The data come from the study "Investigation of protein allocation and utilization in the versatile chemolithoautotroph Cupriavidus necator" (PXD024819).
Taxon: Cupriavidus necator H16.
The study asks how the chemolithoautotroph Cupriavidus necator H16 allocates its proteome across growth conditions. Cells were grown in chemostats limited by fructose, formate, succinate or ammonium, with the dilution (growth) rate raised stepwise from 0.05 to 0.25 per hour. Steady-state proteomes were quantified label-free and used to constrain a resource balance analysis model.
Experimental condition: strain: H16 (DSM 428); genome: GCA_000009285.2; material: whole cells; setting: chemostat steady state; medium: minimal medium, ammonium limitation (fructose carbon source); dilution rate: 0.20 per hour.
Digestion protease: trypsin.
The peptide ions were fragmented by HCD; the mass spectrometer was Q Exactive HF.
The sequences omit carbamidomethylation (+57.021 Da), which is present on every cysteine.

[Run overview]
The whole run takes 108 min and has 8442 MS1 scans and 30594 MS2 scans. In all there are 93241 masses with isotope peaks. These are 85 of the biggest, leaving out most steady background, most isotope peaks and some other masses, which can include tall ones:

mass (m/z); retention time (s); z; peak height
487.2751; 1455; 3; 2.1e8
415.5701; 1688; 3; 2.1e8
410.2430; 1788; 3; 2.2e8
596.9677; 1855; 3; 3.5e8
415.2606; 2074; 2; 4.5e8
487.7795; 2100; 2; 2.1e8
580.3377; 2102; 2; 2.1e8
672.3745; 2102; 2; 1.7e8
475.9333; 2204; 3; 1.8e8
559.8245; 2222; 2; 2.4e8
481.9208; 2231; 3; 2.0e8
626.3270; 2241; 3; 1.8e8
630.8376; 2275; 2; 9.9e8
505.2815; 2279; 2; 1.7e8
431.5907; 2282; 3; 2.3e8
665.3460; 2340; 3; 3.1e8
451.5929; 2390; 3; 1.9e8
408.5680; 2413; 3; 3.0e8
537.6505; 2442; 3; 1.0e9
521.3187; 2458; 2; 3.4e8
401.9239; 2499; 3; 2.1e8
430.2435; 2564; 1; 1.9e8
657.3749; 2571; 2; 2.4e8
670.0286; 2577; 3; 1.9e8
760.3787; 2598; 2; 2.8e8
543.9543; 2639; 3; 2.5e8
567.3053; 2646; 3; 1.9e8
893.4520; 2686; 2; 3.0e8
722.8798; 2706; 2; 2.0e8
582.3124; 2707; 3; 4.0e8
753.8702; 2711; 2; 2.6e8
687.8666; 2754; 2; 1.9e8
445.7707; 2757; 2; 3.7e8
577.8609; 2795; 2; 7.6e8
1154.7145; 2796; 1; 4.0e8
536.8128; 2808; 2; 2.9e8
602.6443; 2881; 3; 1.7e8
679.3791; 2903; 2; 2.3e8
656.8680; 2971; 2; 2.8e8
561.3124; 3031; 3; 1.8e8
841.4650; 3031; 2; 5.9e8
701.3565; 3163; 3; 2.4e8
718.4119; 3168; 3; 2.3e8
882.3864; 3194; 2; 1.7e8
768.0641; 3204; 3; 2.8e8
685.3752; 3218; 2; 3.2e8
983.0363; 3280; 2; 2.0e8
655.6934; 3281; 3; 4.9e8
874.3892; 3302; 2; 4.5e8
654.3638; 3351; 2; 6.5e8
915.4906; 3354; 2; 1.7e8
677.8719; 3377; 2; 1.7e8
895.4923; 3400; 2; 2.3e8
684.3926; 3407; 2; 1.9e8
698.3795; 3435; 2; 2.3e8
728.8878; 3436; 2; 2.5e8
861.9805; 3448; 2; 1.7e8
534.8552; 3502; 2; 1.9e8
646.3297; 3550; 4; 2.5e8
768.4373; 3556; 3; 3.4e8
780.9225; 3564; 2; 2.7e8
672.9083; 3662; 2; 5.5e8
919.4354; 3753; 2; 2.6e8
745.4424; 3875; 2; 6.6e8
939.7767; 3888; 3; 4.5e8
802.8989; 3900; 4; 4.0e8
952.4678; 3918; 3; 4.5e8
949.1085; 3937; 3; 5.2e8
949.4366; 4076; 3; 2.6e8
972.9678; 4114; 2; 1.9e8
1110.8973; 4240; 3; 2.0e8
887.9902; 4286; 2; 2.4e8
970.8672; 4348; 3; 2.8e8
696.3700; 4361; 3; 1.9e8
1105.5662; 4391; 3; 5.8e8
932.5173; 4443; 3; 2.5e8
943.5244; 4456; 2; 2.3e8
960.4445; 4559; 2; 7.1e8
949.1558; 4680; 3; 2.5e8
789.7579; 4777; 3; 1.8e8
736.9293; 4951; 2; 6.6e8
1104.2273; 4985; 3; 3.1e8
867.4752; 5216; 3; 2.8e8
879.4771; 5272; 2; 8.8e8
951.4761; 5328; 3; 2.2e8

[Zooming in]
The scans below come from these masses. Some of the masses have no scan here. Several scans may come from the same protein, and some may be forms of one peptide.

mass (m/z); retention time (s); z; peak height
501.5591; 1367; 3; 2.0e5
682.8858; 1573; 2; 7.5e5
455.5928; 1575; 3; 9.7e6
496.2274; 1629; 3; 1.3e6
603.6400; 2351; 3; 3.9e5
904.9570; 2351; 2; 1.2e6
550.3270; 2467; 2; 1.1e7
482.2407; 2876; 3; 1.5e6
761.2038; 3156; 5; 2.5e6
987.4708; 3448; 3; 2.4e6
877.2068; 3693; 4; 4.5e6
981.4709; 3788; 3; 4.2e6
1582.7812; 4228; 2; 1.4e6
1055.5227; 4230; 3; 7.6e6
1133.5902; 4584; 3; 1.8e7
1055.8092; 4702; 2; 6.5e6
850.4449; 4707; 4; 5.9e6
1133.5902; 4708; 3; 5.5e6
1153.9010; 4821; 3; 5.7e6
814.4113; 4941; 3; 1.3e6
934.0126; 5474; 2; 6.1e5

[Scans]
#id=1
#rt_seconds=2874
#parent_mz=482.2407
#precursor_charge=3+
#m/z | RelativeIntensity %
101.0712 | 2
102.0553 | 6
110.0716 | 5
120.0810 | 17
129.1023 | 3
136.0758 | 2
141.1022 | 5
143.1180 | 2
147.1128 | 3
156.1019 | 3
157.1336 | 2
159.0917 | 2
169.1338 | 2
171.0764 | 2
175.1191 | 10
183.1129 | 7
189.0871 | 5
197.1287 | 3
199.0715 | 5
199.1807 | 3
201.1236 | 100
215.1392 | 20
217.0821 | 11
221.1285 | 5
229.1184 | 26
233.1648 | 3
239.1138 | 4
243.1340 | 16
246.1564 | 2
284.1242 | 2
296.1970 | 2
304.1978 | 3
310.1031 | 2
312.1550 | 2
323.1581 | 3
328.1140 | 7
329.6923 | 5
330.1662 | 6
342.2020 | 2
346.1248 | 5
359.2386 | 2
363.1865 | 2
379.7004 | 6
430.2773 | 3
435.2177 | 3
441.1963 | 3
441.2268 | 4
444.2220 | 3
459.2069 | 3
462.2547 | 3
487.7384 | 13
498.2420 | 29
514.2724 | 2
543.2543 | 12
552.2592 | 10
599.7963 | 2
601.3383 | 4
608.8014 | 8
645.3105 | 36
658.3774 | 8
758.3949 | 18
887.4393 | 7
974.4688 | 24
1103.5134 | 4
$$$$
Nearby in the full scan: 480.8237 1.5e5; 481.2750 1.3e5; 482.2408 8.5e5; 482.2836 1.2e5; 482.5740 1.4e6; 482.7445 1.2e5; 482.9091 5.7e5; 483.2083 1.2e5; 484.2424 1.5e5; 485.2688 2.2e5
Proposed sequence: DLLESELFGHER
How sure: 0.99
Marked peaks: 201.1236 is a(2)+, 645.3105 is y(5)+, 498.2420 is y(4)+, 229.1184 is b(2)+, 974.4688 is y(8)+, 215.1392 is internal-LE-CO, 758.3949 is y(6)+, 120.0810 is imm(F), 243.1340 is internal-LE, 487.7384 is y(8)++, 543.2543 is y(9)-H2O++, 217.0821 is internal-ES, 175.1191 is y(1)+, 552.2592 is y(9)++, 608.8014 is y(10)++, 328.1140 is internal-ESE-H2O, 887.4393 is y(7)+, 102.0553 is imm(E), 379.7004 is y(6)++, 330.1662 is internal-LES, 189.0871 is internal-ES-CO, 110.0716 is imm(H), 199.0715 is internal-ES-H2O, 346.1248 is internal-ESE, 1103.5134 is y(9)+, 323.1581 is y(5)++, 459.2069 is internal-LESE, 444.2220 is y(7)++, 435.2177 is y(7)-H2O++, 312.1550 is internal-LES-H2O, 599.7963 is y(10)-H2O++, 342.2020 is b(3)+

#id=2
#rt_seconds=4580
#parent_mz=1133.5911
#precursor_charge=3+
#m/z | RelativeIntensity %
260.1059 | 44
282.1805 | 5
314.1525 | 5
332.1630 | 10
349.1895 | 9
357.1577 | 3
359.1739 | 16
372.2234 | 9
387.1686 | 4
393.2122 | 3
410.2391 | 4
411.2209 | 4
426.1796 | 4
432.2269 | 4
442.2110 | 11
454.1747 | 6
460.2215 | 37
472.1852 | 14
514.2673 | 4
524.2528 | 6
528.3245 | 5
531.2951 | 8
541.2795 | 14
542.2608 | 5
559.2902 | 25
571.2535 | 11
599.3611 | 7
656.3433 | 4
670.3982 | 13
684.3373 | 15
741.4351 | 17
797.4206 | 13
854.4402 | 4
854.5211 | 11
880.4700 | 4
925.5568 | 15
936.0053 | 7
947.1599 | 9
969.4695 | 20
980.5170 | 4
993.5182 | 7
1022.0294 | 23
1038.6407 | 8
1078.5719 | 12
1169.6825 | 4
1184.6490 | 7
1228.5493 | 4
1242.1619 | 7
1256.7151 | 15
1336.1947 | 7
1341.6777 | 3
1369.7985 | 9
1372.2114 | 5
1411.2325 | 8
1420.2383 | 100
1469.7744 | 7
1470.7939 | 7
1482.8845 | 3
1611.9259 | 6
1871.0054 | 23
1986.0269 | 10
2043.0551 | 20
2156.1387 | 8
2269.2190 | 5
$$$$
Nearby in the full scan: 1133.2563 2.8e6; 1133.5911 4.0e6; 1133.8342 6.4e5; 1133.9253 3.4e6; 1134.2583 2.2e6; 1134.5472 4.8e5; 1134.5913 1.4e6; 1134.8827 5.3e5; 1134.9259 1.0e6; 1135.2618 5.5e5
Proposed sequence: SVMQVPAGM[Oxidation]DVLLGNGSDEIISMLALAAARPGAK
How sure: 0.50
Could also be: SVM[Oxidation]QVPAGMDVLLGNGSDEIISMLALAAARPGAK, 0.35
Too few site-determining ions to place the modification firmly.
Marked peaks for the first candidate: 1871.0054 is y(19)+, 741.4351 is y(8)+, 359.1739 is internal-VMQ, 1256.7151 is y(13)+, 925.5568 is y(10)+, 670.3982 is y(7)+, 854.5211 is y(9)+, 332.1630 is internal-ISM, 372.2234 is y(4)+, 1369.7985 is y(14)+, 1038.6407 is y(11)+, 599.3611 is y(6)+, 936.0053 is y(19)++, 1611.9259 is y(16)+, 314.1525 is internal-ISM-H2O, 528.3245 is y(5)+, 1169.6825 is y(12)+, 1482.8845 is y(15)+

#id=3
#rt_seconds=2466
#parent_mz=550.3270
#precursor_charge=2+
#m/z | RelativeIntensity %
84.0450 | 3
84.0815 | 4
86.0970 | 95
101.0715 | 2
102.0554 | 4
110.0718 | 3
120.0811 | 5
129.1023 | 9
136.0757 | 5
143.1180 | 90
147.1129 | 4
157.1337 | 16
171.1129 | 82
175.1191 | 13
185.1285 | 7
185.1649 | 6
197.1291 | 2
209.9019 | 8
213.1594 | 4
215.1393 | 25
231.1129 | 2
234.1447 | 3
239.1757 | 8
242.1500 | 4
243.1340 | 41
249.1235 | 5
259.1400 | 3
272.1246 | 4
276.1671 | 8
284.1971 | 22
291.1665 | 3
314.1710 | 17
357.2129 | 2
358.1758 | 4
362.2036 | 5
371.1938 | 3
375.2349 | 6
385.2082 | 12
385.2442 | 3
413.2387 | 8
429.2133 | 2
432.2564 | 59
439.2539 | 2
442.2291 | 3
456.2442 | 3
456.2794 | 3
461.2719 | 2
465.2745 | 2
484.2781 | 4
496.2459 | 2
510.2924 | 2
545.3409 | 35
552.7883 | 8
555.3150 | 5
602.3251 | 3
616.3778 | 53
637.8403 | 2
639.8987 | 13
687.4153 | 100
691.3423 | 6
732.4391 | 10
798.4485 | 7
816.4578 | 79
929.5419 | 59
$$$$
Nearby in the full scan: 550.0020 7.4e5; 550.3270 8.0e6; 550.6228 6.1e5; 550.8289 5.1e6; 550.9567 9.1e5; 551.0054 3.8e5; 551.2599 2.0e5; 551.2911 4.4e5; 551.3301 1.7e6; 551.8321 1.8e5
Proposed sequence: AVLEAALGVTR
How sure: 0.99
Marked peaks: 687.4153 is y(7)+, 86.0970 is imm(L/I), 143.1180 is a(2)+, 171.1129 is b(2)+, 816.4578 is y(8)+, 432.2564 is y(4)+, 929.5419 is y(9)+, 616.3778 is y(6)+, 243.1340 is internal-LE, 545.3409 is y(5)+, 215.1393 is internal-LE-CO, 284.1971 is b(3)+, 314.1710 is internal-LEA, 175.1191 is y(1)+, 385.2082 is internal-LEAA, 276.1671 is y(2)+, 413.2387 is b(4)+, 798.4485 is y(8)-H2O+, 375.2349 is y(3)+, 185.1649 is internal-VL-CO, 555.3150 is b(6)+, 484.2781 is b(5)+, 272.1246 is internal-EAA, 213.1594 is internal-VL, 102.0554 is imm(E), 259.1400 is y(2)-NH3+, 84.0450 is imm(E-H2O), 385.2442 is a(4)+, 456.2794 is a(5)+, 465.2745 is y(9)++
Probable co-eluting peptide: ALGQPARPLVAIVAGSK [z=3] - 147.1129 is y(1)+, 185.1285 is b(2)+, 234.1447 is y(2)+, 242.1500 is b(3)+, 291.1665 is y(3)+, 362.2036 is y(4)+, 461.2719 is y(5)+

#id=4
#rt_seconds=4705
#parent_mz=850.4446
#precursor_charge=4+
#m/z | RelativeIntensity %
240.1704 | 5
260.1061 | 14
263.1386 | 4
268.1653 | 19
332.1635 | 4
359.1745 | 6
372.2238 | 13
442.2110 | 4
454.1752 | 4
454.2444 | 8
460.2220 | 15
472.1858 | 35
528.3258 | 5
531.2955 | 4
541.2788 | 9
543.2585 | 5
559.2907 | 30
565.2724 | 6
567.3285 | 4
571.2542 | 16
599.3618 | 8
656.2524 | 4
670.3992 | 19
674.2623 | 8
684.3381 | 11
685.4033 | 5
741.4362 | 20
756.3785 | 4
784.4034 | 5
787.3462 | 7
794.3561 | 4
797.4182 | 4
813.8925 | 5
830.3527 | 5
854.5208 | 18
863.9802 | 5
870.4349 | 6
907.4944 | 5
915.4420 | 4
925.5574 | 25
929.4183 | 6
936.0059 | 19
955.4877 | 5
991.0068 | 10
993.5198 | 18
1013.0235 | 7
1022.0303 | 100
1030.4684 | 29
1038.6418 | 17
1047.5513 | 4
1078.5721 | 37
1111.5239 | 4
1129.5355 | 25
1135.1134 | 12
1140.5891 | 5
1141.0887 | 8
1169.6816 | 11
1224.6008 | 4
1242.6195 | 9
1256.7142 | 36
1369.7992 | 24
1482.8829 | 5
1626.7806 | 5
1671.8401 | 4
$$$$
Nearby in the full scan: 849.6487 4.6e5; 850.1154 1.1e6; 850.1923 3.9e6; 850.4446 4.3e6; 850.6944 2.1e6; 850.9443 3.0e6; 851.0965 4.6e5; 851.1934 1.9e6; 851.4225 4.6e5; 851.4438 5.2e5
Proposed sequence: SVM[Oxidation]QVPAGMDVLLGNGSDEIISMLALAAARPGAK
How sure: 0.80
Could also be: SVMQVPAGM[Oxidation]DVLLGNGSDEIISMLALAAARPGAK, 0.10
Too few site-determining ions to place the modification firmly.
Marked peaks for the first candidate: 1256.7142 is y(13)+, 472.1858 is internal-PAGMD, 925.5574 is y(10)+, 1369.7992 is y(14)+, 741.4362 is y(8)+, 268.1653 is internal-VPA, 670.3992 is y(7)+, 936.0059 is y(19)++, 854.5208 is y(9)+, 1038.6418 is y(11)+, 571.2542 is internal-PAGMDV, 260.1061 is internal-AGM, 372.2238 is y(4)+, 1169.6816 is y(12)+, 599.3618 is y(6)+, 1013.0235 is y(21)-NH3++, 543.2585 is b(5)-H2O+, 907.4944 is y(18)++, 863.9802 is y(17)++, 528.3258 is y(5)+, 685.4033 is y(14)++, 1482.8829 is y(15)+, 332.1635 is internal-ISM

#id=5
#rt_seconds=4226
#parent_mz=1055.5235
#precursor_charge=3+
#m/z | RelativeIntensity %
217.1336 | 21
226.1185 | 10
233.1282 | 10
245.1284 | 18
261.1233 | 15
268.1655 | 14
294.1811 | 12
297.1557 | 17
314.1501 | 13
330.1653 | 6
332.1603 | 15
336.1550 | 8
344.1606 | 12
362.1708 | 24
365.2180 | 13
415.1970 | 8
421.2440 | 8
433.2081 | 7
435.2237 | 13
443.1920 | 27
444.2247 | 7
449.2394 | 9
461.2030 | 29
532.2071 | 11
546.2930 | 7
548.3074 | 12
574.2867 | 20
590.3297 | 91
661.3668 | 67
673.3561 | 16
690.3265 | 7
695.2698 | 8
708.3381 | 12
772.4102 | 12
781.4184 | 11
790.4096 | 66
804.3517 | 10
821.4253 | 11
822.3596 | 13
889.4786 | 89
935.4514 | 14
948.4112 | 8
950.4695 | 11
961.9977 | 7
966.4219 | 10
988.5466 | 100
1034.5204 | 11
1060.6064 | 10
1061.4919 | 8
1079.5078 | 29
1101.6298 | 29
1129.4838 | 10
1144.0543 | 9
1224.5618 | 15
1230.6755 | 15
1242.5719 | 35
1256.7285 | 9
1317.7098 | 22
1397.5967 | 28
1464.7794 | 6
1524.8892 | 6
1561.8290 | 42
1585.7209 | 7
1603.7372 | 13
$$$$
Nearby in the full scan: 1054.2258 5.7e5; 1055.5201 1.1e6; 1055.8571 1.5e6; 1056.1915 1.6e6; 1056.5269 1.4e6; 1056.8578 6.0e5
Proposed sequence: ITAYVCLEEYPYTPFSEIVVEAPQAFK
How sure: 0.99
Marked peaks: 988.5466 is y(9)+, 590.3297 is y(5)+, 889.4786 is y(8)+, 661.3668 is y(6)+, 790.4096 is y(7)+, 1561.8290 is y(14)+, 1242.5719 is b(10)+, 461.2030 is internal-PFSE, 1101.6298 is y(10)+, 1079.5078 is b(9)+, 362.1708 is internal-PYT, 1317.7098 is y(12)+, 217.1336 is internal-PF-CO, 574.2867 is internal-PFSEI, 245.1284 is internal-PF, 297.1557 is internal-APQ, 673.3561 is internal-PFSEIV, 1224.5618 is b(10)-H2O+, 261.1233 is internal-YP, 1230.6755 is y(11)+, 332.1603 is internal-PFS, 268.1655 is b(3)-H2O+, 1603.7372 is b(13)+, 365.2180 is y(3)+, 314.1501 is internal-PFS-H2O, 435.2237 is internal-TAYV, 708.3381 is b(6)+, 548.3074 is b(5)+, 294.1811 is y(2)+, 344.1606 is internal-PYT-H2O, 781.4184 is y(14)++, 532.2071 is internal-CLEE, 821.4253 is b(7)+, 1034.5204 is y(18)-H2O++, 950.4695 is b(8)+, 226.1185 is internal-PQ, 233.1282 is internal-YP-CO, 449.2394 is b(4)+, 421.2440 is a(4)+, 1061.4919 is b(9)-H2O+, 336.1550 is internal-TAY, 1585.7209 is b(13)-H2O+, 690.3265 is b(6)-H2O+, 433.2081 is internal-TPFS, 444.2247 is internal-PQAF, 961.9977 is y(17)++, 1464.7794 is y(13)+, 330.1653 is internal-SEI

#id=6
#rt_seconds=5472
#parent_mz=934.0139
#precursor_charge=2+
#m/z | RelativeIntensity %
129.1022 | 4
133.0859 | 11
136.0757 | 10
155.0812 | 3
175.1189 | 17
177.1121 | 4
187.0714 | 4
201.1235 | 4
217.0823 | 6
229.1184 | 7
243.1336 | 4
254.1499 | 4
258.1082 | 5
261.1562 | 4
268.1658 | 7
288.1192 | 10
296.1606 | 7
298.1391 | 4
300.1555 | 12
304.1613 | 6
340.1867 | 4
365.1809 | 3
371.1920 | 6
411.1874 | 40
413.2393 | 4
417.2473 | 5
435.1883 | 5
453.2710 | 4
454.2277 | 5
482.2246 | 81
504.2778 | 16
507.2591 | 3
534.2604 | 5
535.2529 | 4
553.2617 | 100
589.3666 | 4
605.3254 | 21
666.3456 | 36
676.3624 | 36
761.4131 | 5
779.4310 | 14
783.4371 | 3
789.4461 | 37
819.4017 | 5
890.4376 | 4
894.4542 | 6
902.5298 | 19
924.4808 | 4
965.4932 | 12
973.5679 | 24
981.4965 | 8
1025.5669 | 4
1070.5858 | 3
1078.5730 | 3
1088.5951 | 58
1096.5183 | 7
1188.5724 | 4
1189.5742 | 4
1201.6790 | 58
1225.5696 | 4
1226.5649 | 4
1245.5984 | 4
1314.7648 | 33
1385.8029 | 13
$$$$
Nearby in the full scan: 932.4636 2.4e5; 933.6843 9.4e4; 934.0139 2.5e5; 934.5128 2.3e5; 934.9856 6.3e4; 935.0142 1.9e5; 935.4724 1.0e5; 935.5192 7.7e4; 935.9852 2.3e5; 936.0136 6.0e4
Proposed sequence: [Gln->pyro-Glu]-QAIDAALLDAILATSLER
How sure: 0.99
Marked peaks: 553.2617 is b(6)+, 482.2246 is b(5)+, 1088.5951 is y(10)+, 1201.6790 is y(11)+, 411.1874 is b(4)+, 789.4461 is y(7)+, 676.3624 is y(6)+, 666.3456 is b(7)+, 1314.7648 is y(12)+, 973.5679 is y(9)+, 605.3254 is y(5)+, 902.5298 is y(8)+, 175.1189 is y(1)+, 504.2778 is y(4)+, 779.4310 is b(8)+, 1385.8029 is y(13)+, 965.4932 is b(10)+, 300.1555 is internal-AID, 229.1184 is internal-ID, 296.1606 is b(3)+, 268.1658 is a(3)+, 371.1920 is internal-AIDA, 894.4542 is b(9)+, 304.1613 is y(2)+, 454.2277 is a(5)+, 417.2473 is y(3)+, 761.4131 is b(8)-H2O+, 258.1082 is internal-DAA, 187.0714 is internal-DA, 535.2529 is b(6)-H2O+, 243.1336 is internal-LE, 201.1235 is internal-SL, 413.2393 is internal-ALLD, 1078.5730 is b(11)+, 1070.5858 is y(10)-H2O+, 155.0812 is a(2)+

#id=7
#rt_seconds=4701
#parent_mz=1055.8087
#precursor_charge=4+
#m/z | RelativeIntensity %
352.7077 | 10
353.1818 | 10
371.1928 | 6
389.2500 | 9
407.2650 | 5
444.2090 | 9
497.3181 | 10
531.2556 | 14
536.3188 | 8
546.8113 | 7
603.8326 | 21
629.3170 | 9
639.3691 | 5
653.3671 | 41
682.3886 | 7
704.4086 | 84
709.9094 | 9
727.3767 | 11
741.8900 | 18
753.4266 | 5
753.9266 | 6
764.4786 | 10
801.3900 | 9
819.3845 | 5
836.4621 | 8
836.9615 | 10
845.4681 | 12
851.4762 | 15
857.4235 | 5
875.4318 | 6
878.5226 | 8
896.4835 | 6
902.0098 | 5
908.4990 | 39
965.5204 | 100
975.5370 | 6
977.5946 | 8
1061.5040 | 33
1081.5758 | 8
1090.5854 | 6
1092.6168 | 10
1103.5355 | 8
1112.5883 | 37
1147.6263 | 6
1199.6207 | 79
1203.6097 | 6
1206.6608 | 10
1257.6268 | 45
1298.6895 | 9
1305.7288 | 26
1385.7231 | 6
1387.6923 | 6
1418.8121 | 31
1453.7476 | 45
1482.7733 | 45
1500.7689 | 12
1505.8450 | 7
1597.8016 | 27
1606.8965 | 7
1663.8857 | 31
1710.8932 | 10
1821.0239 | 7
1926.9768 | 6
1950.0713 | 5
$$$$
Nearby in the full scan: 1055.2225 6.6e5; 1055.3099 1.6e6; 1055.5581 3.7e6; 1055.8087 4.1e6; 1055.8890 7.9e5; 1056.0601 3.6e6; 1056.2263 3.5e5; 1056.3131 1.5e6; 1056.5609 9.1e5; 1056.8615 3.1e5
Proposed sequence: none found

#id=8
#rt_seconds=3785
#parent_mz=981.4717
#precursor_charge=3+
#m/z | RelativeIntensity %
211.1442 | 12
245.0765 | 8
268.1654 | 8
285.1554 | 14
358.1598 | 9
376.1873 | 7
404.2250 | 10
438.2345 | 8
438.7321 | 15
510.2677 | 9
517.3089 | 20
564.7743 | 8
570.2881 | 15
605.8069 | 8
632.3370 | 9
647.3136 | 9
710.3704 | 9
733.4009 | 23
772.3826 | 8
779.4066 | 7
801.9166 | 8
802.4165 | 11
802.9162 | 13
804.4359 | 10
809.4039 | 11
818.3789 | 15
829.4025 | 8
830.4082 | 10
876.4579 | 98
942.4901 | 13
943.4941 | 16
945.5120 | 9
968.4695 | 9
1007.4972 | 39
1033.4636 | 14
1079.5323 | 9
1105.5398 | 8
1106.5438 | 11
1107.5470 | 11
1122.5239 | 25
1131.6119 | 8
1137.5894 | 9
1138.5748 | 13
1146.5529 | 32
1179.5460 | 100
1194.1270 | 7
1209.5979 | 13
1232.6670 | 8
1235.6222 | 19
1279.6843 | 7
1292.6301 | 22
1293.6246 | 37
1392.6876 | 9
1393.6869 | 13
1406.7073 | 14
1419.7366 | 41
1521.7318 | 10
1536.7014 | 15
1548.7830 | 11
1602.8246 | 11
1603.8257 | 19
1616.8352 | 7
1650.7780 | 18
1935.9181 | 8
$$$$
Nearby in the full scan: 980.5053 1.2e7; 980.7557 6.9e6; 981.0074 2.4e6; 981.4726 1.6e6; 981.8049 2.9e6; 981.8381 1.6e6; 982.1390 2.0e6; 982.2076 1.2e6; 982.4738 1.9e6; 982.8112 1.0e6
Proposed sequence: GRFEQAEGGTLFLDEIGDMPFDLQTR
How sure: 0.99
Marked peaks: 1179.5460 is y(10)+, 876.4579 is y(7)+, 1007.4972 is y(8)+, 1293.6246 is b(12)+, 1146.5529 is b(11)+, 1122.5239 is y(9)+, 1292.6301 is y(11)+, 517.3089 is y(4)+, 1650.7780 is b(15)+, 818.3789 is b(7)+, 1536.7014 is y(13)+, 438.7321 is y(7)++, 1406.7073 is b(13)+, 1033.4636 is b(10)+, 404.2250 is y(3)+, 1521.7318 is b(14)+, 647.3136 is b(12)++, 358.1598 is internal-LDE, 632.3370 is y(5)+, 564.7743 is b(11)-H2O++, 1935.9181 is b(18)+, 245.0765 is internal-DE, 779.4066 is y(6)+, 376.1873 is internal-FLD

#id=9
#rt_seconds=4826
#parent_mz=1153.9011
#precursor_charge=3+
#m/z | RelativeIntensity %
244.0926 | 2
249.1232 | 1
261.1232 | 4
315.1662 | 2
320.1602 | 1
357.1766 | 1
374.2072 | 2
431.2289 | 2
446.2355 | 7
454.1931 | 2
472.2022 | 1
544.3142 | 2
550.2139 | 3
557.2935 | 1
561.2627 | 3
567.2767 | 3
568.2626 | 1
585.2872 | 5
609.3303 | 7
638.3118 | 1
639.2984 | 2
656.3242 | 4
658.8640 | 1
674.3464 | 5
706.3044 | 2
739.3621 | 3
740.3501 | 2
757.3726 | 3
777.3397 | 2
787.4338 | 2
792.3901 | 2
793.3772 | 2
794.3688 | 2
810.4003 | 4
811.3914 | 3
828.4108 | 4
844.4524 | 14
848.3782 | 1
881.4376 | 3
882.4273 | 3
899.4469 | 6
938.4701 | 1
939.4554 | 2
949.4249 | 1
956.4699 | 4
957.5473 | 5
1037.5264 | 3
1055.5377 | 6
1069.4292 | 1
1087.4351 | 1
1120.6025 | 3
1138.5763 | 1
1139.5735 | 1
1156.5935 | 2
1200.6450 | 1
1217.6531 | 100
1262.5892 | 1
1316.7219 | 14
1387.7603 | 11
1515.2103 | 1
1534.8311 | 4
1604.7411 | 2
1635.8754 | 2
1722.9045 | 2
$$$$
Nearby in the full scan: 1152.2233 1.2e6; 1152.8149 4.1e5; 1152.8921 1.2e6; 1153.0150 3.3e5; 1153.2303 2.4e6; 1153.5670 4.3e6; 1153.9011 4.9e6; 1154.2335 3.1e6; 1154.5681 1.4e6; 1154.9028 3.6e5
Proposed sequence: EVENLATAAGVTFDADMSTFAVPYLGIIDAAER picked at isotope +2
How sure: 0.99
Marked peaks: 1217.6531 is y(11)+, 1316.7219 is y(12)+, 844.4524 is y(8)+, 1387.7603 is y(13)+, 446.2355 is y(4)+, 609.3303 is y(11)++, 1055.5377 is b(11)+, 899.4469 is b(9)+, 585.2872 is b(5)+, 674.3464 is y(6)+, 810.4003 is b(8)-H2O+, 828.4108 is b(8)+, 656.3242 is b(6)+, 1534.8311 is y(14)+, 261.1232 is internal-PY, 956.4699 is b(10)+, 811.3914 is b(8)-NH3+, 757.3726 is b(7)+, 1120.6025 is y(10)+, 561.2627 is y(5)+, 567.2767 is b(5)-H2O+, 882.4273 is b(9)-NH3+, 881.4376 is b(9)-H2O+, 739.3621 is b(7)-H2O+, 1037.5264 is b(11)-H2O+, 740.3501 is b(7)-NH3+, 639.2984 is b(6)-NH3+, 1722.9045 is y(16)+, 374.2072 is internal-PYL, 1635.8754 is y(15)+, 787.4338 is y(7)+, 1604.7411 is b(16)+, 244.0926 is internal-EN, 431.2289 is internal-AVPY, 454.1931 is b(4)-H2O+, 544.3142 is internal-PYLGI, 1156.5935 is b(12)+, 315.1662 is internal-ATAA, 472.2022 is b(4)+, 320.1602 is internal-TFA, 249.1232 is internal-TF, 557.2935 is a(5)+, 568.2626 is b(5)-NH3+, 1139.5735 is b(12)-H2O+ iso1, 1138.5763 is b(12)-H2O+, 638.3118 is b(6)-H2O+, 357.1766 is internal-ENL, 658.8640 is y(12)++

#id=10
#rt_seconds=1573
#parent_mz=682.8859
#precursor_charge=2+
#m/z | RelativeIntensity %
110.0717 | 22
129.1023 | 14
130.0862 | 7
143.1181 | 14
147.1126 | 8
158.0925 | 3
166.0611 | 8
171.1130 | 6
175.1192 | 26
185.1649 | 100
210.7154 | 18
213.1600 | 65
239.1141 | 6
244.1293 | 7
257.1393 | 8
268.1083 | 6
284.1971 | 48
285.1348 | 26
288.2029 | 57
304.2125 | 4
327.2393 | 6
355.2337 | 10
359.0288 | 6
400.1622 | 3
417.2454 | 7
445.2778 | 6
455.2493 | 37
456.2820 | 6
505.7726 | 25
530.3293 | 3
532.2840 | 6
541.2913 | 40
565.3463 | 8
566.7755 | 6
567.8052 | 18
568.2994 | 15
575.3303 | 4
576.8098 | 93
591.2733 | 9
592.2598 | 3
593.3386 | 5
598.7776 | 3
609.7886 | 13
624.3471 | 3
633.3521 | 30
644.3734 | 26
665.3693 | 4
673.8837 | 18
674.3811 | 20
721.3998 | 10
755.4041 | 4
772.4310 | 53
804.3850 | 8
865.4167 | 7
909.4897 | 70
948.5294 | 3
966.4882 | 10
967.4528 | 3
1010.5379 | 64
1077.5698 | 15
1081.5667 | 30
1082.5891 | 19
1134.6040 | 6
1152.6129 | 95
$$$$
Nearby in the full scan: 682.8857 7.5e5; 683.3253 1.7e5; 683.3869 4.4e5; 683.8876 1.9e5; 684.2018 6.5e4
Proposed sequence: VIAATHQNLELR
How sure: 0.99
Marked peaks: 185.1649 is a(2)+, 1152.6129 is y(10)+, 576.8098 is y(10)++, 909.4897 is y(7)+, 213.1600 is b(2)+, 1010.5379 is y(8)+, 288.2029 is y(2)+, 772.4310 is y(6)+, 284.1971 is b(3)+, 541.2913 is y(9)++, 455.2493 is y(7)++, 633.3521 is y(11)++, 1081.5667 is y(9)+, 644.3734 is y(5)+, 175.1192 is y(1)+, 505.7726 is y(8)++, 110.0717 is imm(H), 674.3811 is parent-H2O++ iso1, 673.8837 is parent-H2O++, 567.8052 is y(10)-H2O++, 568.2994 is y(10)-NH3++, 1077.5698 is b(10)+, 721.3998 is b(7)+, 355.2337 is b(4)+, 565.3463 is a(6)+, 417.2454 is y(3)+, 244.1293 is internal-AAT, 327.2393 is a(4)+, 532.2840 is y(9)-H2O++, 456.2820 is b(5)+, 239.1141 is internal-TH, 1134.6040 is y(10)-H2O+, 593.3386 is b(6)+, 575.3303 is b(6)-H2O+, 755.4041 is y(6)-NH3+, 624.3471 is y(11)-H2O++, 158.0925 is y(1)-NH3+, 530.3293 is y(4)+, 948.5294 is b(9)+

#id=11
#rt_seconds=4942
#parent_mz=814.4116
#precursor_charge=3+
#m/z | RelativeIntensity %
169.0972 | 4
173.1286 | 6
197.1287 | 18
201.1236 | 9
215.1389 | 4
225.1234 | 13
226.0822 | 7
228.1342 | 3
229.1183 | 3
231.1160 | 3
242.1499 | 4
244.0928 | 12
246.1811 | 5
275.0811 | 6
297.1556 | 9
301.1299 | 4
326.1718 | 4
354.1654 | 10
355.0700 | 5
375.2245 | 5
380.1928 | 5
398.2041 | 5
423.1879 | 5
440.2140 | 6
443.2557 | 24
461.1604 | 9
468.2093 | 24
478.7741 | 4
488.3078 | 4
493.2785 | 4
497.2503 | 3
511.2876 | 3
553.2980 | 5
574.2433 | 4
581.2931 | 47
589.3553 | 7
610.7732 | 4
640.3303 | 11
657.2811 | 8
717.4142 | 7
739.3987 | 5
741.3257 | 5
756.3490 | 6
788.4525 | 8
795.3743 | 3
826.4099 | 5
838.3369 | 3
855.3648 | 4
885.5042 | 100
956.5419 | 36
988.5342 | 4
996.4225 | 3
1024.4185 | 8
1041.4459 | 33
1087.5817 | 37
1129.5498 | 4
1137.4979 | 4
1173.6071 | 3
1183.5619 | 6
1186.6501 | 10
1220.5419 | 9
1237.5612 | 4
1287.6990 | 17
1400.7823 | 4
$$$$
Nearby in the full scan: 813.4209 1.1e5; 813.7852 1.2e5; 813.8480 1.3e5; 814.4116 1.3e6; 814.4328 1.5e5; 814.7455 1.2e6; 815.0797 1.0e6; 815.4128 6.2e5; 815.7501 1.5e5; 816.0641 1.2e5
Proposed sequence: [Gln->pyro-Glu]-QLENLCNWLTVMAPAQTIEVK
How sure: 0.99
Marked peaks: 885.5042 is y(8)+, 581.2931 is b(5)+, 1087.5817 is y(10)+, 956.5419 is y(9)+, 1041.4459 is b(8)+, 468.2093 is b(4)+, 443.2557 is y(8)++, 197.1287 is a(2)+, 1287.6990 is y(12)+, 225.1234 is b(2)+, 244.0928 is internal-EN, 640.3303 is internal-PAQTIE, 1186.6501 is y(11)+, 354.1654 is b(3)+, 297.1556 is internal-PAQ, 201.1236 is internal-TV, 461.1604 is internal-CNW, 1024.4185 is b(8)-NH3+, 788.4525 is y(7)+, 589.3553 is y(5)+, 226.0822 is internal-EN-H2O, 717.4142 is y(6)+, 275.0811 is internal-CN, 440.2140 is a(4)+, 173.1286 is internal-TV-CO, 398.2041 is internal-PAQT, 246.1811 is y(2)+, 741.3257 is b(6)+, 553.2980 is a(5)+, 375.2245 is y(3)+, 574.2433 is internal-LCNW, 169.0972 is internal-AP, 1237.5612 is b(10)-H2O+, 488.3078 is y(4)+, 478.7741 is y(9)++, 326.1718 is a(3)+, 301.1299 is internal-NW, 1137.4979 is b(9)-NH3+, 215.1389 is internal-LT, 1400.7823 is y(13)+, 855.3648 is b(7)+, 231.1160 is internal-VM, 511.2876 is internal-PAQTI, 229.1183 is internal-EV, 228.1342 is internal-NL, 838.3369 is b(7)-NH3+

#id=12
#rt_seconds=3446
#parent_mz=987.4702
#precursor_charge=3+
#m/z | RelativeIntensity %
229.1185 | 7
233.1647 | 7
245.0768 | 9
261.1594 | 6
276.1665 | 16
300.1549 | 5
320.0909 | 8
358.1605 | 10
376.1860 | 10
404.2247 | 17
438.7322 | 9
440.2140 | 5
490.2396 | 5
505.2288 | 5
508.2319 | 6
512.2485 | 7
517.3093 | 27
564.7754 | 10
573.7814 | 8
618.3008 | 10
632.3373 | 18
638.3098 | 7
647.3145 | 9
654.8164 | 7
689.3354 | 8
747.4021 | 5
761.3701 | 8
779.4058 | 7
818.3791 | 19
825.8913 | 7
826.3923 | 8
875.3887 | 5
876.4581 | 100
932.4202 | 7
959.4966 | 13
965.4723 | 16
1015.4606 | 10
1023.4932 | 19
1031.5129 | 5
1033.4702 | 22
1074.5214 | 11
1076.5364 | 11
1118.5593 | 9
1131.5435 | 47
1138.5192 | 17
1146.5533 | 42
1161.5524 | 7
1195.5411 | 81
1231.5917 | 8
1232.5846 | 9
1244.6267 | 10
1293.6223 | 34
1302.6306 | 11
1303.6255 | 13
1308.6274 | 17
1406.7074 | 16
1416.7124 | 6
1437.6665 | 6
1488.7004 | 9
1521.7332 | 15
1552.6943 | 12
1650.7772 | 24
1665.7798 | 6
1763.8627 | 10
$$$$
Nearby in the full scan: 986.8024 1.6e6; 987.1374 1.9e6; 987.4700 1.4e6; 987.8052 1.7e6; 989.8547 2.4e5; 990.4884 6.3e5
Proposed sequence: GRFEQAEGGTLFLDEIGDM[Oxidation]PFDLQTR picked at isotope +2
How sure: 0.99
Marked peaks: 876.4581 is y(7)+, 1195.5411 is y(10)+, 1131.5435 is y(10)-CH4SO+, 1146.5533 is b(11)+, 1293.6223 is b(12)+, 517.3093 is y(4)+, 1650.7772 is b(15)+, 1033.4702 is b(10)+, 818.3791 is b(7)+, 1023.4932 is y(8)+, 632.3373 is y(5)+, 1138.5192 is y(9)+, 404.2247 is y(3)+, 1308.6274 is y(11)+, 1406.7074 is b(13)+, 276.1665 is y(2)+, 965.4723 is parent-CH4SO+++, 1521.7332 is b(14)+, 959.4966 is y(8)-CH4SO+, 1552.6943 is y(13)+, 1074.5214 is y(9)-CH4SO+, 564.7754 is b(11)-H2O++, 1015.4606 is b(10)-H2O+, 618.3008 is b(5)+, 1763.8627 is b(16)+, 1244.6267 is y(11)-CH4SO+, 376.1860 is internal-FLD, 358.1605 is internal-LDE, 1118.5593 is a(11)+, 647.3145 is b(12)++, 1488.7004 is y(13)-CH4SO+, 438.7322 is y(7)++, 245.0768 is internal-DE, 320.0909 is internal-GDM[Oxidation], 761.3701 is b(14)++, 826.3923 is b(15)++ iso1, 689.3354 is b(6)+, 573.7814 is b(11)++, 779.4058 is y(6)+, 512.2485 is y(8)++, 932.4202 is b(9)+, 638.3098 is b(12)-H2O++, 825.8913 is b(15)++, 654.8164 is y(11)++, 233.1647 is internal-LF-CO, 229.1185 is internal-LD, 261.1594 is internal-LF, 508.2319 is b(10)-H2O++, 1665.7798 is y(14)+, 1437.6665 is y(12)+, 300.1549 is internal-EIG, 505.2288 is internal-FLDE, 490.2396 is b(4)+

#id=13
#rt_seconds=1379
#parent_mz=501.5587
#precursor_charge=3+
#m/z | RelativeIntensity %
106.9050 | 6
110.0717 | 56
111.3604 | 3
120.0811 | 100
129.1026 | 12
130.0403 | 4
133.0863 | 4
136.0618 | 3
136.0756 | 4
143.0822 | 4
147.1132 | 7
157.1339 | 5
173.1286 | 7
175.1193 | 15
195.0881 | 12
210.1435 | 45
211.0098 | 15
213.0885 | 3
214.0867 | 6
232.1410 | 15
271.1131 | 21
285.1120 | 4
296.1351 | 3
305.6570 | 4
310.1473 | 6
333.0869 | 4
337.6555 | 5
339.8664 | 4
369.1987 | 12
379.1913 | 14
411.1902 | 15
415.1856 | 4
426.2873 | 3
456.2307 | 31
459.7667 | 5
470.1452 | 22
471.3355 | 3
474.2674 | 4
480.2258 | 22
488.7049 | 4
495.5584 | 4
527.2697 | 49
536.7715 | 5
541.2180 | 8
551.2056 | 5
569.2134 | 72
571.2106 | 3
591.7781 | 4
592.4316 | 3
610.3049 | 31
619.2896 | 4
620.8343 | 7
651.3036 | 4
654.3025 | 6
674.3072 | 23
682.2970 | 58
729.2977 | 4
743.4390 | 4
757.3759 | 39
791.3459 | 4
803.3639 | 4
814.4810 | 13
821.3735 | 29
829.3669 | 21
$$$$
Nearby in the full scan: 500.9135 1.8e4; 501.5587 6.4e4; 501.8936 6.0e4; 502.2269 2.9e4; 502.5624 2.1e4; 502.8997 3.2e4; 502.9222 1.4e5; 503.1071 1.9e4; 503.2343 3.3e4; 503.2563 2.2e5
Proposed sequence: HGCDVIFM[Oxidation]ASHGR
How sure: 0.99
Marked peaks: 120.0811 is imm(F), 569.2134 is b(5)+, 682.2970 is b(6)+, 110.0717 is imm(H), 527.2697 is y(5)+, 757.3759 is y(7)-CH4SO+, 610.3049 is y(6)-CH4SO+, 456.2307 is y(4)+, 821.3735 is y(7)+, 674.3072 is y(6)+, 470.1452 is b(4)+, 480.2258 is parent-CH4SO+++, 829.3669 is b(7)+, 232.1410 is y(2)+, 175.1193 is y(1)+, 411.1902 is y(7)++, 379.1913 is y(7)-CH4SO++, 369.1987 is y(3)+, 195.0881 is b(2)+, 541.2180 is a(5)+, 654.3025 is a(6)+, 337.6555 is y(6)++, 551.2056 is b(5)-H2O+, 415.1856 is b(7)++, 305.6570 is y(6)-CH4SO++, 333.0869 is internal-GCD, 803.3639 is y(7)-H2O+, 495.5584 is parent-H2O+++, 285.1120 is b(5)++, 488.7049 is b(8)++, 296.1351 is internal-ASH

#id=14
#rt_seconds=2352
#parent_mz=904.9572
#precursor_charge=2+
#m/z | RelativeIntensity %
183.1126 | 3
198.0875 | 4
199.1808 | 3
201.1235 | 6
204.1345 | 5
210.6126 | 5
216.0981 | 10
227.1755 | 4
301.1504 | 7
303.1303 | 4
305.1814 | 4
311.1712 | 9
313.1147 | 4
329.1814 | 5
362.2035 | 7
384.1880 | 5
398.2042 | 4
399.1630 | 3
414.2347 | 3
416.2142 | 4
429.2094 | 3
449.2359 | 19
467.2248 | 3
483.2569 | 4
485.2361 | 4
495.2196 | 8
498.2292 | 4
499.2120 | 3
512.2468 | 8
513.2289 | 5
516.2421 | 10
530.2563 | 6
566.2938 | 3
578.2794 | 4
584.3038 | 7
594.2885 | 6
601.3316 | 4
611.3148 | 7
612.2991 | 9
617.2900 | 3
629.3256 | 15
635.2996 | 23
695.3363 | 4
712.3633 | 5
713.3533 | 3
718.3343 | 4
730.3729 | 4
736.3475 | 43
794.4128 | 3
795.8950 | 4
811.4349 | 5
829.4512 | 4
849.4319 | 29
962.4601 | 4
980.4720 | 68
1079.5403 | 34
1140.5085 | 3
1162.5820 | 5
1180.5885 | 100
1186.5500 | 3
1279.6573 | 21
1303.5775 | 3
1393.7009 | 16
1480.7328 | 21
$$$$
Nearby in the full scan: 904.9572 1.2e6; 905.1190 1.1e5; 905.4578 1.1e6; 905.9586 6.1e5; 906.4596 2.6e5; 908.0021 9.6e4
Proposed sequence: LSQSNVTVMITGESGTGK
How sure: 0.99
Marked peaks: 1180.5885 is y(12)+, 980.4720 is y(10)+, 736.3475 is y(8)+, 1079.5403 is y(11)+, 849.4319 is y(9)+, 635.2996 is y(7)+, 1480.7328 is y(15)+, 1279.6573 is y(13)+, 449.2359 is y(5)+, 1393.7009 is y(14)+, 629.3256 is b(6)+, 216.0981 is internal-SQ, 612.2991 is b(6)-NH3+, 311.1712 is b(3)-H2O+, 512.2468 is b(5)-H2O+, 362.2035 is y(4)+, 301.1504 is internal-SNV, 611.3148 is b(6)-H2O+, 530.2563 is b(5)+, 201.1235 is b(2)+, 513.2289 is b(5)-NH3+, 204.1345 is y(2)+, 712.3633 is b(7)-H2O+, 1162.5820 is y(12)-H2O+, 811.4349 is b(8)-H2O+, 329.1814 is b(3)+, 795.8950 is y(16)-H2O++, 398.2042 is b(4)-H2O+, 578.2794 is y(6)+, 416.2142 is b(4)+, 303.1303 is internal-SQS, 962.4601 is y(10)-H2O+, 305.1814 is y(3)+, 730.3729 is b(7)+, 718.3343 is y(8)-H2O+, 198.0875 is internal-SQ-H2O, 601.3316 is a(6)+, 429.2094 is internal-QSNV, 713.3533 is b(7)-NH3+, 183.1126 is b(2)-H2O+, 617.2900 is y(7)-H2O+, 414.2347 is internal-NVTV

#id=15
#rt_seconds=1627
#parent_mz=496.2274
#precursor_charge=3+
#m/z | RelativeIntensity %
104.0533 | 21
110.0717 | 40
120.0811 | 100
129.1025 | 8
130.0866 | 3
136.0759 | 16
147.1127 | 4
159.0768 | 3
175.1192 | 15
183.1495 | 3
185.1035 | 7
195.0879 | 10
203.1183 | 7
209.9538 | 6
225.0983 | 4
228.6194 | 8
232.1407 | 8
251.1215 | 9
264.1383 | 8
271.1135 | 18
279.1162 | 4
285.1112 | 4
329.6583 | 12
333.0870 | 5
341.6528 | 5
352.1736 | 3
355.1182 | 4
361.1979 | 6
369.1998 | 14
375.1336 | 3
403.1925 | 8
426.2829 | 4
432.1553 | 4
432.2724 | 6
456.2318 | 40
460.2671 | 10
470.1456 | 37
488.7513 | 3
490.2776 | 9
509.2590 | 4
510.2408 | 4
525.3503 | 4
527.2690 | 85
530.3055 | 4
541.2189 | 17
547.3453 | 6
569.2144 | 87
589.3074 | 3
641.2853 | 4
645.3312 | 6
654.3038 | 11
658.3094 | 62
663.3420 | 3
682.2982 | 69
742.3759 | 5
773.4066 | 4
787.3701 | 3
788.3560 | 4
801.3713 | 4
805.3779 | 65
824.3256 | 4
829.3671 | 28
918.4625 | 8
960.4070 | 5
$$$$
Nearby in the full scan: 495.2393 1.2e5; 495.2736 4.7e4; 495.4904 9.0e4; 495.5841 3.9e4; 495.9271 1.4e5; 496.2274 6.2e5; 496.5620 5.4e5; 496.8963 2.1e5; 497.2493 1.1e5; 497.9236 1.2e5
Compared with scan 13, the neutral mass is about 15.99 Da lighter. The peaks in common include that scan's b(5)++, b(6)+, b(7)+, y(1)+, y(2)+, y(3)+, y(4)+ and y(5)+. Shifted by that mass, divided by the ion's charge: that scan's y(6)+ to 658.3094, y(6)++ to 329.6583, y(7)+ to 805.3779, y(7)++ to 403.1925.
Proposed sequence: HGCDVIFMASHGR
How sure: 0.99
Marked peaks: 120.0811 is imm(F), 569.2144 is b(5)+, 527.2690 is y(5)+, 682.2982 is b(6)+, 805.3779 is y(7)+, 658.3094 is y(6)+, 110.0717 is imm(H), 456.2318 is y(4)+, 470.1456 is b(4)+, 829.3671 is b(7)+, 104.0533 is imm(M), 541.2189 is a(5)+, 175.1192 is y(1)+, 369.1998 is y(3)+, 329.6583 is y(6)++, 654.3038 is a(6)+, 195.0879 is b(2)+, 251.1215 is internal-FM-CO, 264.1383 is y(5)++, 403.1925 is y(7)++, 228.6194 is y(4)++, 918.4625 is y(8)+, 232.1407 is y(2)+, 185.1035 is y(3)++, 960.4070 is b(8)+, 341.6528 is b(6)++, 333.0870 is internal-GCD, 225.0983 is internal-SH, 801.3713 is a(7)+, 285.1112 is b(5)++, 788.3560 is y(7)-NH3+, 432.1553 is internal-GCDV, 641.2853 is y(6)-NH3+, 510.2408 is y(5)-NH3+, 355.1182 is b(3)+, 279.1162 is internal-FM, 352.1736 is y(3)-NH3+, 787.3701 is y(7)-H2O+, 159.0768 is internal-AS, 375.1336 is internal-CDV
Probable co-eluting peptide: RFGVEGGTGTGGQHM[Oxidation]PFAR [z=4] - 361.1979 is b(3)+, 460.2671 is b(4)+, 490.2776 is y(4)+, 589.3074 is b(5)+

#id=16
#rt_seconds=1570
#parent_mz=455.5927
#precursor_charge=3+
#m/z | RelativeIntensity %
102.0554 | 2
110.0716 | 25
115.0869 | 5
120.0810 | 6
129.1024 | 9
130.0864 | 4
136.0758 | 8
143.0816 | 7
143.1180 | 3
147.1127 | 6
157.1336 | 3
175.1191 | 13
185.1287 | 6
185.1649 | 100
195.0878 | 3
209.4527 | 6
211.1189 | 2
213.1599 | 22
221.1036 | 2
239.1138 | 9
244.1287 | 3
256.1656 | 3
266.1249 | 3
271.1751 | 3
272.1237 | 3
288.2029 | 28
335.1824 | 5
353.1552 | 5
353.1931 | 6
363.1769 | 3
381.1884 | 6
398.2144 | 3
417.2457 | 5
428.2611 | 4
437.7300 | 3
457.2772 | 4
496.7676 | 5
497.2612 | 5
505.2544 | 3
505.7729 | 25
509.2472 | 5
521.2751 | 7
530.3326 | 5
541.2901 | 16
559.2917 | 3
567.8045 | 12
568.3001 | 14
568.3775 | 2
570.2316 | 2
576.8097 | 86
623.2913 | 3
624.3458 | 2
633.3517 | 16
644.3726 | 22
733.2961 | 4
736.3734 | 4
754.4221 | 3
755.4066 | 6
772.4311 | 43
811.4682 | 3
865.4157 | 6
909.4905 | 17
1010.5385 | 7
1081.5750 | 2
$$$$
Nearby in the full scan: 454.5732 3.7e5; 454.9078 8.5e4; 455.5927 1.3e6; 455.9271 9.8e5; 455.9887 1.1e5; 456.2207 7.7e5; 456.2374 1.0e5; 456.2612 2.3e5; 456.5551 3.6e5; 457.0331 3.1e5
Same neutral mass as scan 10, in a different charge state and at about the same time. Shared peaks include scan 10's y(6)+, y(7)+, y(8)+, y(8)++, y(9)+, y(9)++, y(10)++ and y(11)++.
Proposed sequence: VIAATHQNLELR
How sure: 0.99
Marked peaks: 185.1649 is a(2)+, 576.8097 is y(10)++, 772.4311 is y(6)+, 288.2029 is y(2)+, 505.7729 is y(8)++, 110.0716 is imm(H), 213.1599 is b(2)+, 644.3726 is y(5)+, 909.4905 is y(7)+, 541.2901 is y(9)++, 633.3517 is y(11)++, 568.3001 is y(10)-NH3++, 175.1191 is y(1)+, 567.8045 is y(10)-H2O++, 239.1138 is internal-TH, 1010.5385 is y(8)+, 143.0816 is internal-AA, 381.1884 is internal-AATH, 755.4066 is y(6)-NH3+, 185.1287 is internal-IA, 496.7676 is y(8)-H2O++, 115.0869 is internal-AA-CO, 530.3326 is y(4)+, 417.2457 is y(3)+, 497.2612 is y(8)-NH3++, 266.1249 is internal-HQ, 244.1287 is internal-AAT, 754.4221 is y(6)-H2O+, 157.1336 is internal-IA-CO, 256.1656 is internal-IAA, 271.1751 is y(2)-NH3+, 102.0554 is imm(E), 221.1036 is internal-TH-H2O, 624.3458 is y(11)-H2O++, 211.1189 is internal-TH-CO, 1081.5750 is y(9)+

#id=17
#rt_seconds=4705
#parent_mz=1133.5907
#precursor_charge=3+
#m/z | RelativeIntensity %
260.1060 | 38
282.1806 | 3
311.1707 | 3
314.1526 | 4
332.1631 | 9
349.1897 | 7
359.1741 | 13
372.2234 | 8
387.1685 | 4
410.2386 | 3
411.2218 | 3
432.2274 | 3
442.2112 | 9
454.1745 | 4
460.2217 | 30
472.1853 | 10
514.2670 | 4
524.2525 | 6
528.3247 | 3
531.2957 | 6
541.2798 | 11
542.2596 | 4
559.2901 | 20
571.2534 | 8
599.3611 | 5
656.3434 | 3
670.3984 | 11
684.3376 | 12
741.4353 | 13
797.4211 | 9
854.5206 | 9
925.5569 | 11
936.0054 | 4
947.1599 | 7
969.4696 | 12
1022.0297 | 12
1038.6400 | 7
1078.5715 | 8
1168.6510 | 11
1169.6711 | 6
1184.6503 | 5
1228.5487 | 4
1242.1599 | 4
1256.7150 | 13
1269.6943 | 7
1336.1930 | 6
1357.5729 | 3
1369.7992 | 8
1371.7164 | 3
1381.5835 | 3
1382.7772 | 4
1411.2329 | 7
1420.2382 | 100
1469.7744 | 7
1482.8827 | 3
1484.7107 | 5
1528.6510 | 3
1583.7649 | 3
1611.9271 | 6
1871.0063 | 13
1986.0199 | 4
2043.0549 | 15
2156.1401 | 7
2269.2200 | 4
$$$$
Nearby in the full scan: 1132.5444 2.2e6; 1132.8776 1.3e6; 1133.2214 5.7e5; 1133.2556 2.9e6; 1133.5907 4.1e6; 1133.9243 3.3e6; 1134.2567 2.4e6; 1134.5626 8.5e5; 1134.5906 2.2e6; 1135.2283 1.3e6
Proposed sequence: SVMQVPAGM[Oxidation]DVLLGNGSDEIISMLALAAARPGAK
How sure: 0.45
Could also be: SVM[Oxidation]QVPAGMDVLLGNGSDEIISMLALAAARPGAK, 0.40
Too few site-determining ions to place the modification firmly.
Marked peaks for the first candidate: 359.1741 is internal-VMQ, 741.4353 is y(8)+, 1871.0063 is y(19)+, 1256.7150 is y(13)+, 925.5569 is y(10)+, 670.3984 is y(7)+, 854.5206 is y(9)+, 332.1631 is internal-ISM, 1369.7992 is y(14)+, 372.2234 is y(4)+, 1038.6400 is y(11)+, 1169.6711 is y(12)+, 1611.9271 is y(16)+, 599.3611 is y(6)+, 314.1526 is internal-ISM-H2O, 936.0054 is y(19)++, 528.3247 is y(5)+, 1482.8827 is y(15)+
Probable co-eluting peptide: DLTHGEAQLDDGEFIETFITPVGQVIDWVR [z=3] - 1168.6510 is y(10)+, 1269.6943 is y(11)+, 1381.5835 is b(13)+, 1382.7772 is y(12)+, 1528.6510 is b(14)+

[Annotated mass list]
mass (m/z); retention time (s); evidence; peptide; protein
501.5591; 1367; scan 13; HGCDVIFM[Oxidation]ASHGR; Universal stress protein (Q0K9K4)
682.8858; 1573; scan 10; VIAATHQNLELR; ntrC
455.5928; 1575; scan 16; VIAATHQNLELR; ntrC
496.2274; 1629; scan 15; HGCDVIFMASHGR; Universal stress protein (Q0K9K4)
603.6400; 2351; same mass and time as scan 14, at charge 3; LSQSNVTVMITGESGTGK; ntrC
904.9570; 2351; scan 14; LSQSNVTVMITGESGTGK; ntrC
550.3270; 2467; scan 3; AVLEAALGVTR; ntrC
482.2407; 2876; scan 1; DLLESELFGHER; ntrC
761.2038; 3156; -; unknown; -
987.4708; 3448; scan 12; GRFEQAEGGTLFLDEIGDM[Oxidation]PFDLQTR picked at isotope +2; ntrC
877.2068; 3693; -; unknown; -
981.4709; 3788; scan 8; GRFEQAEGGTLFLDEIGDMPFDLQTR; ntrC
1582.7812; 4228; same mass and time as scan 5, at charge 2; ITAYVCLEEYPYTPFSEIVVEAPQAFK; Universal stress protein (Q0K9K4)
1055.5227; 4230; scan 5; ITAYVCLEEYPYTPFSEIVVEAPQAFK; Universal stress protein (Q0K9K4)
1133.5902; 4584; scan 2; SVMQVPAGM[Oxidation]DVLLGNGSDEIISMLALAAARPGAK (site uncertain); a variant or close relative of hisC
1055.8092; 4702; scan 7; unknown; -
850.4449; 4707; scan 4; SVM[Oxidation]QVPAGMDVLLGNGSDEIISMLALAAARPGAK (site uncertain); a variant or close relative of hisC
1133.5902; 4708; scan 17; SVMQVPAGM[Oxidation]DVLLGNGSDEIISMLALAAARPGAK (site uncertain); a variant or close relative of hisC
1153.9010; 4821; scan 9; EVENLATAAGVTFDADMSTFAVPYLGIIDAAER picked at isotope +2; Universal stress protein (Q0K9K4)
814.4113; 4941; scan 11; [Gln->pyro-Glu]-QLENLCNWLTVMAPAQTIEVK; ntrC
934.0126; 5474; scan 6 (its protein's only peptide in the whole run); [Gln->pyro-Glu]-QAIDAALLDAILATSLER; BLUF domain-containing protein (Q0JZS4) (rests on one peptide)

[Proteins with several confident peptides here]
- Scans 1, 3, 8, 10, 11, 12, 14 and 16: 6 peptides of DNA-binding transcriptional regulator NtrC (ntrC, Q0K993). These scans cover residues 153-170, 199-210, 222-247, 272-283, 355-375 and 478-488 of its 515 residues.
- Scans 5, 9, 13 and 15: 3 peptides of Universal stress protein (H16_A2220, Q0K9K4). These scans cover residues 33-59 and 72-117 of its 144 residues.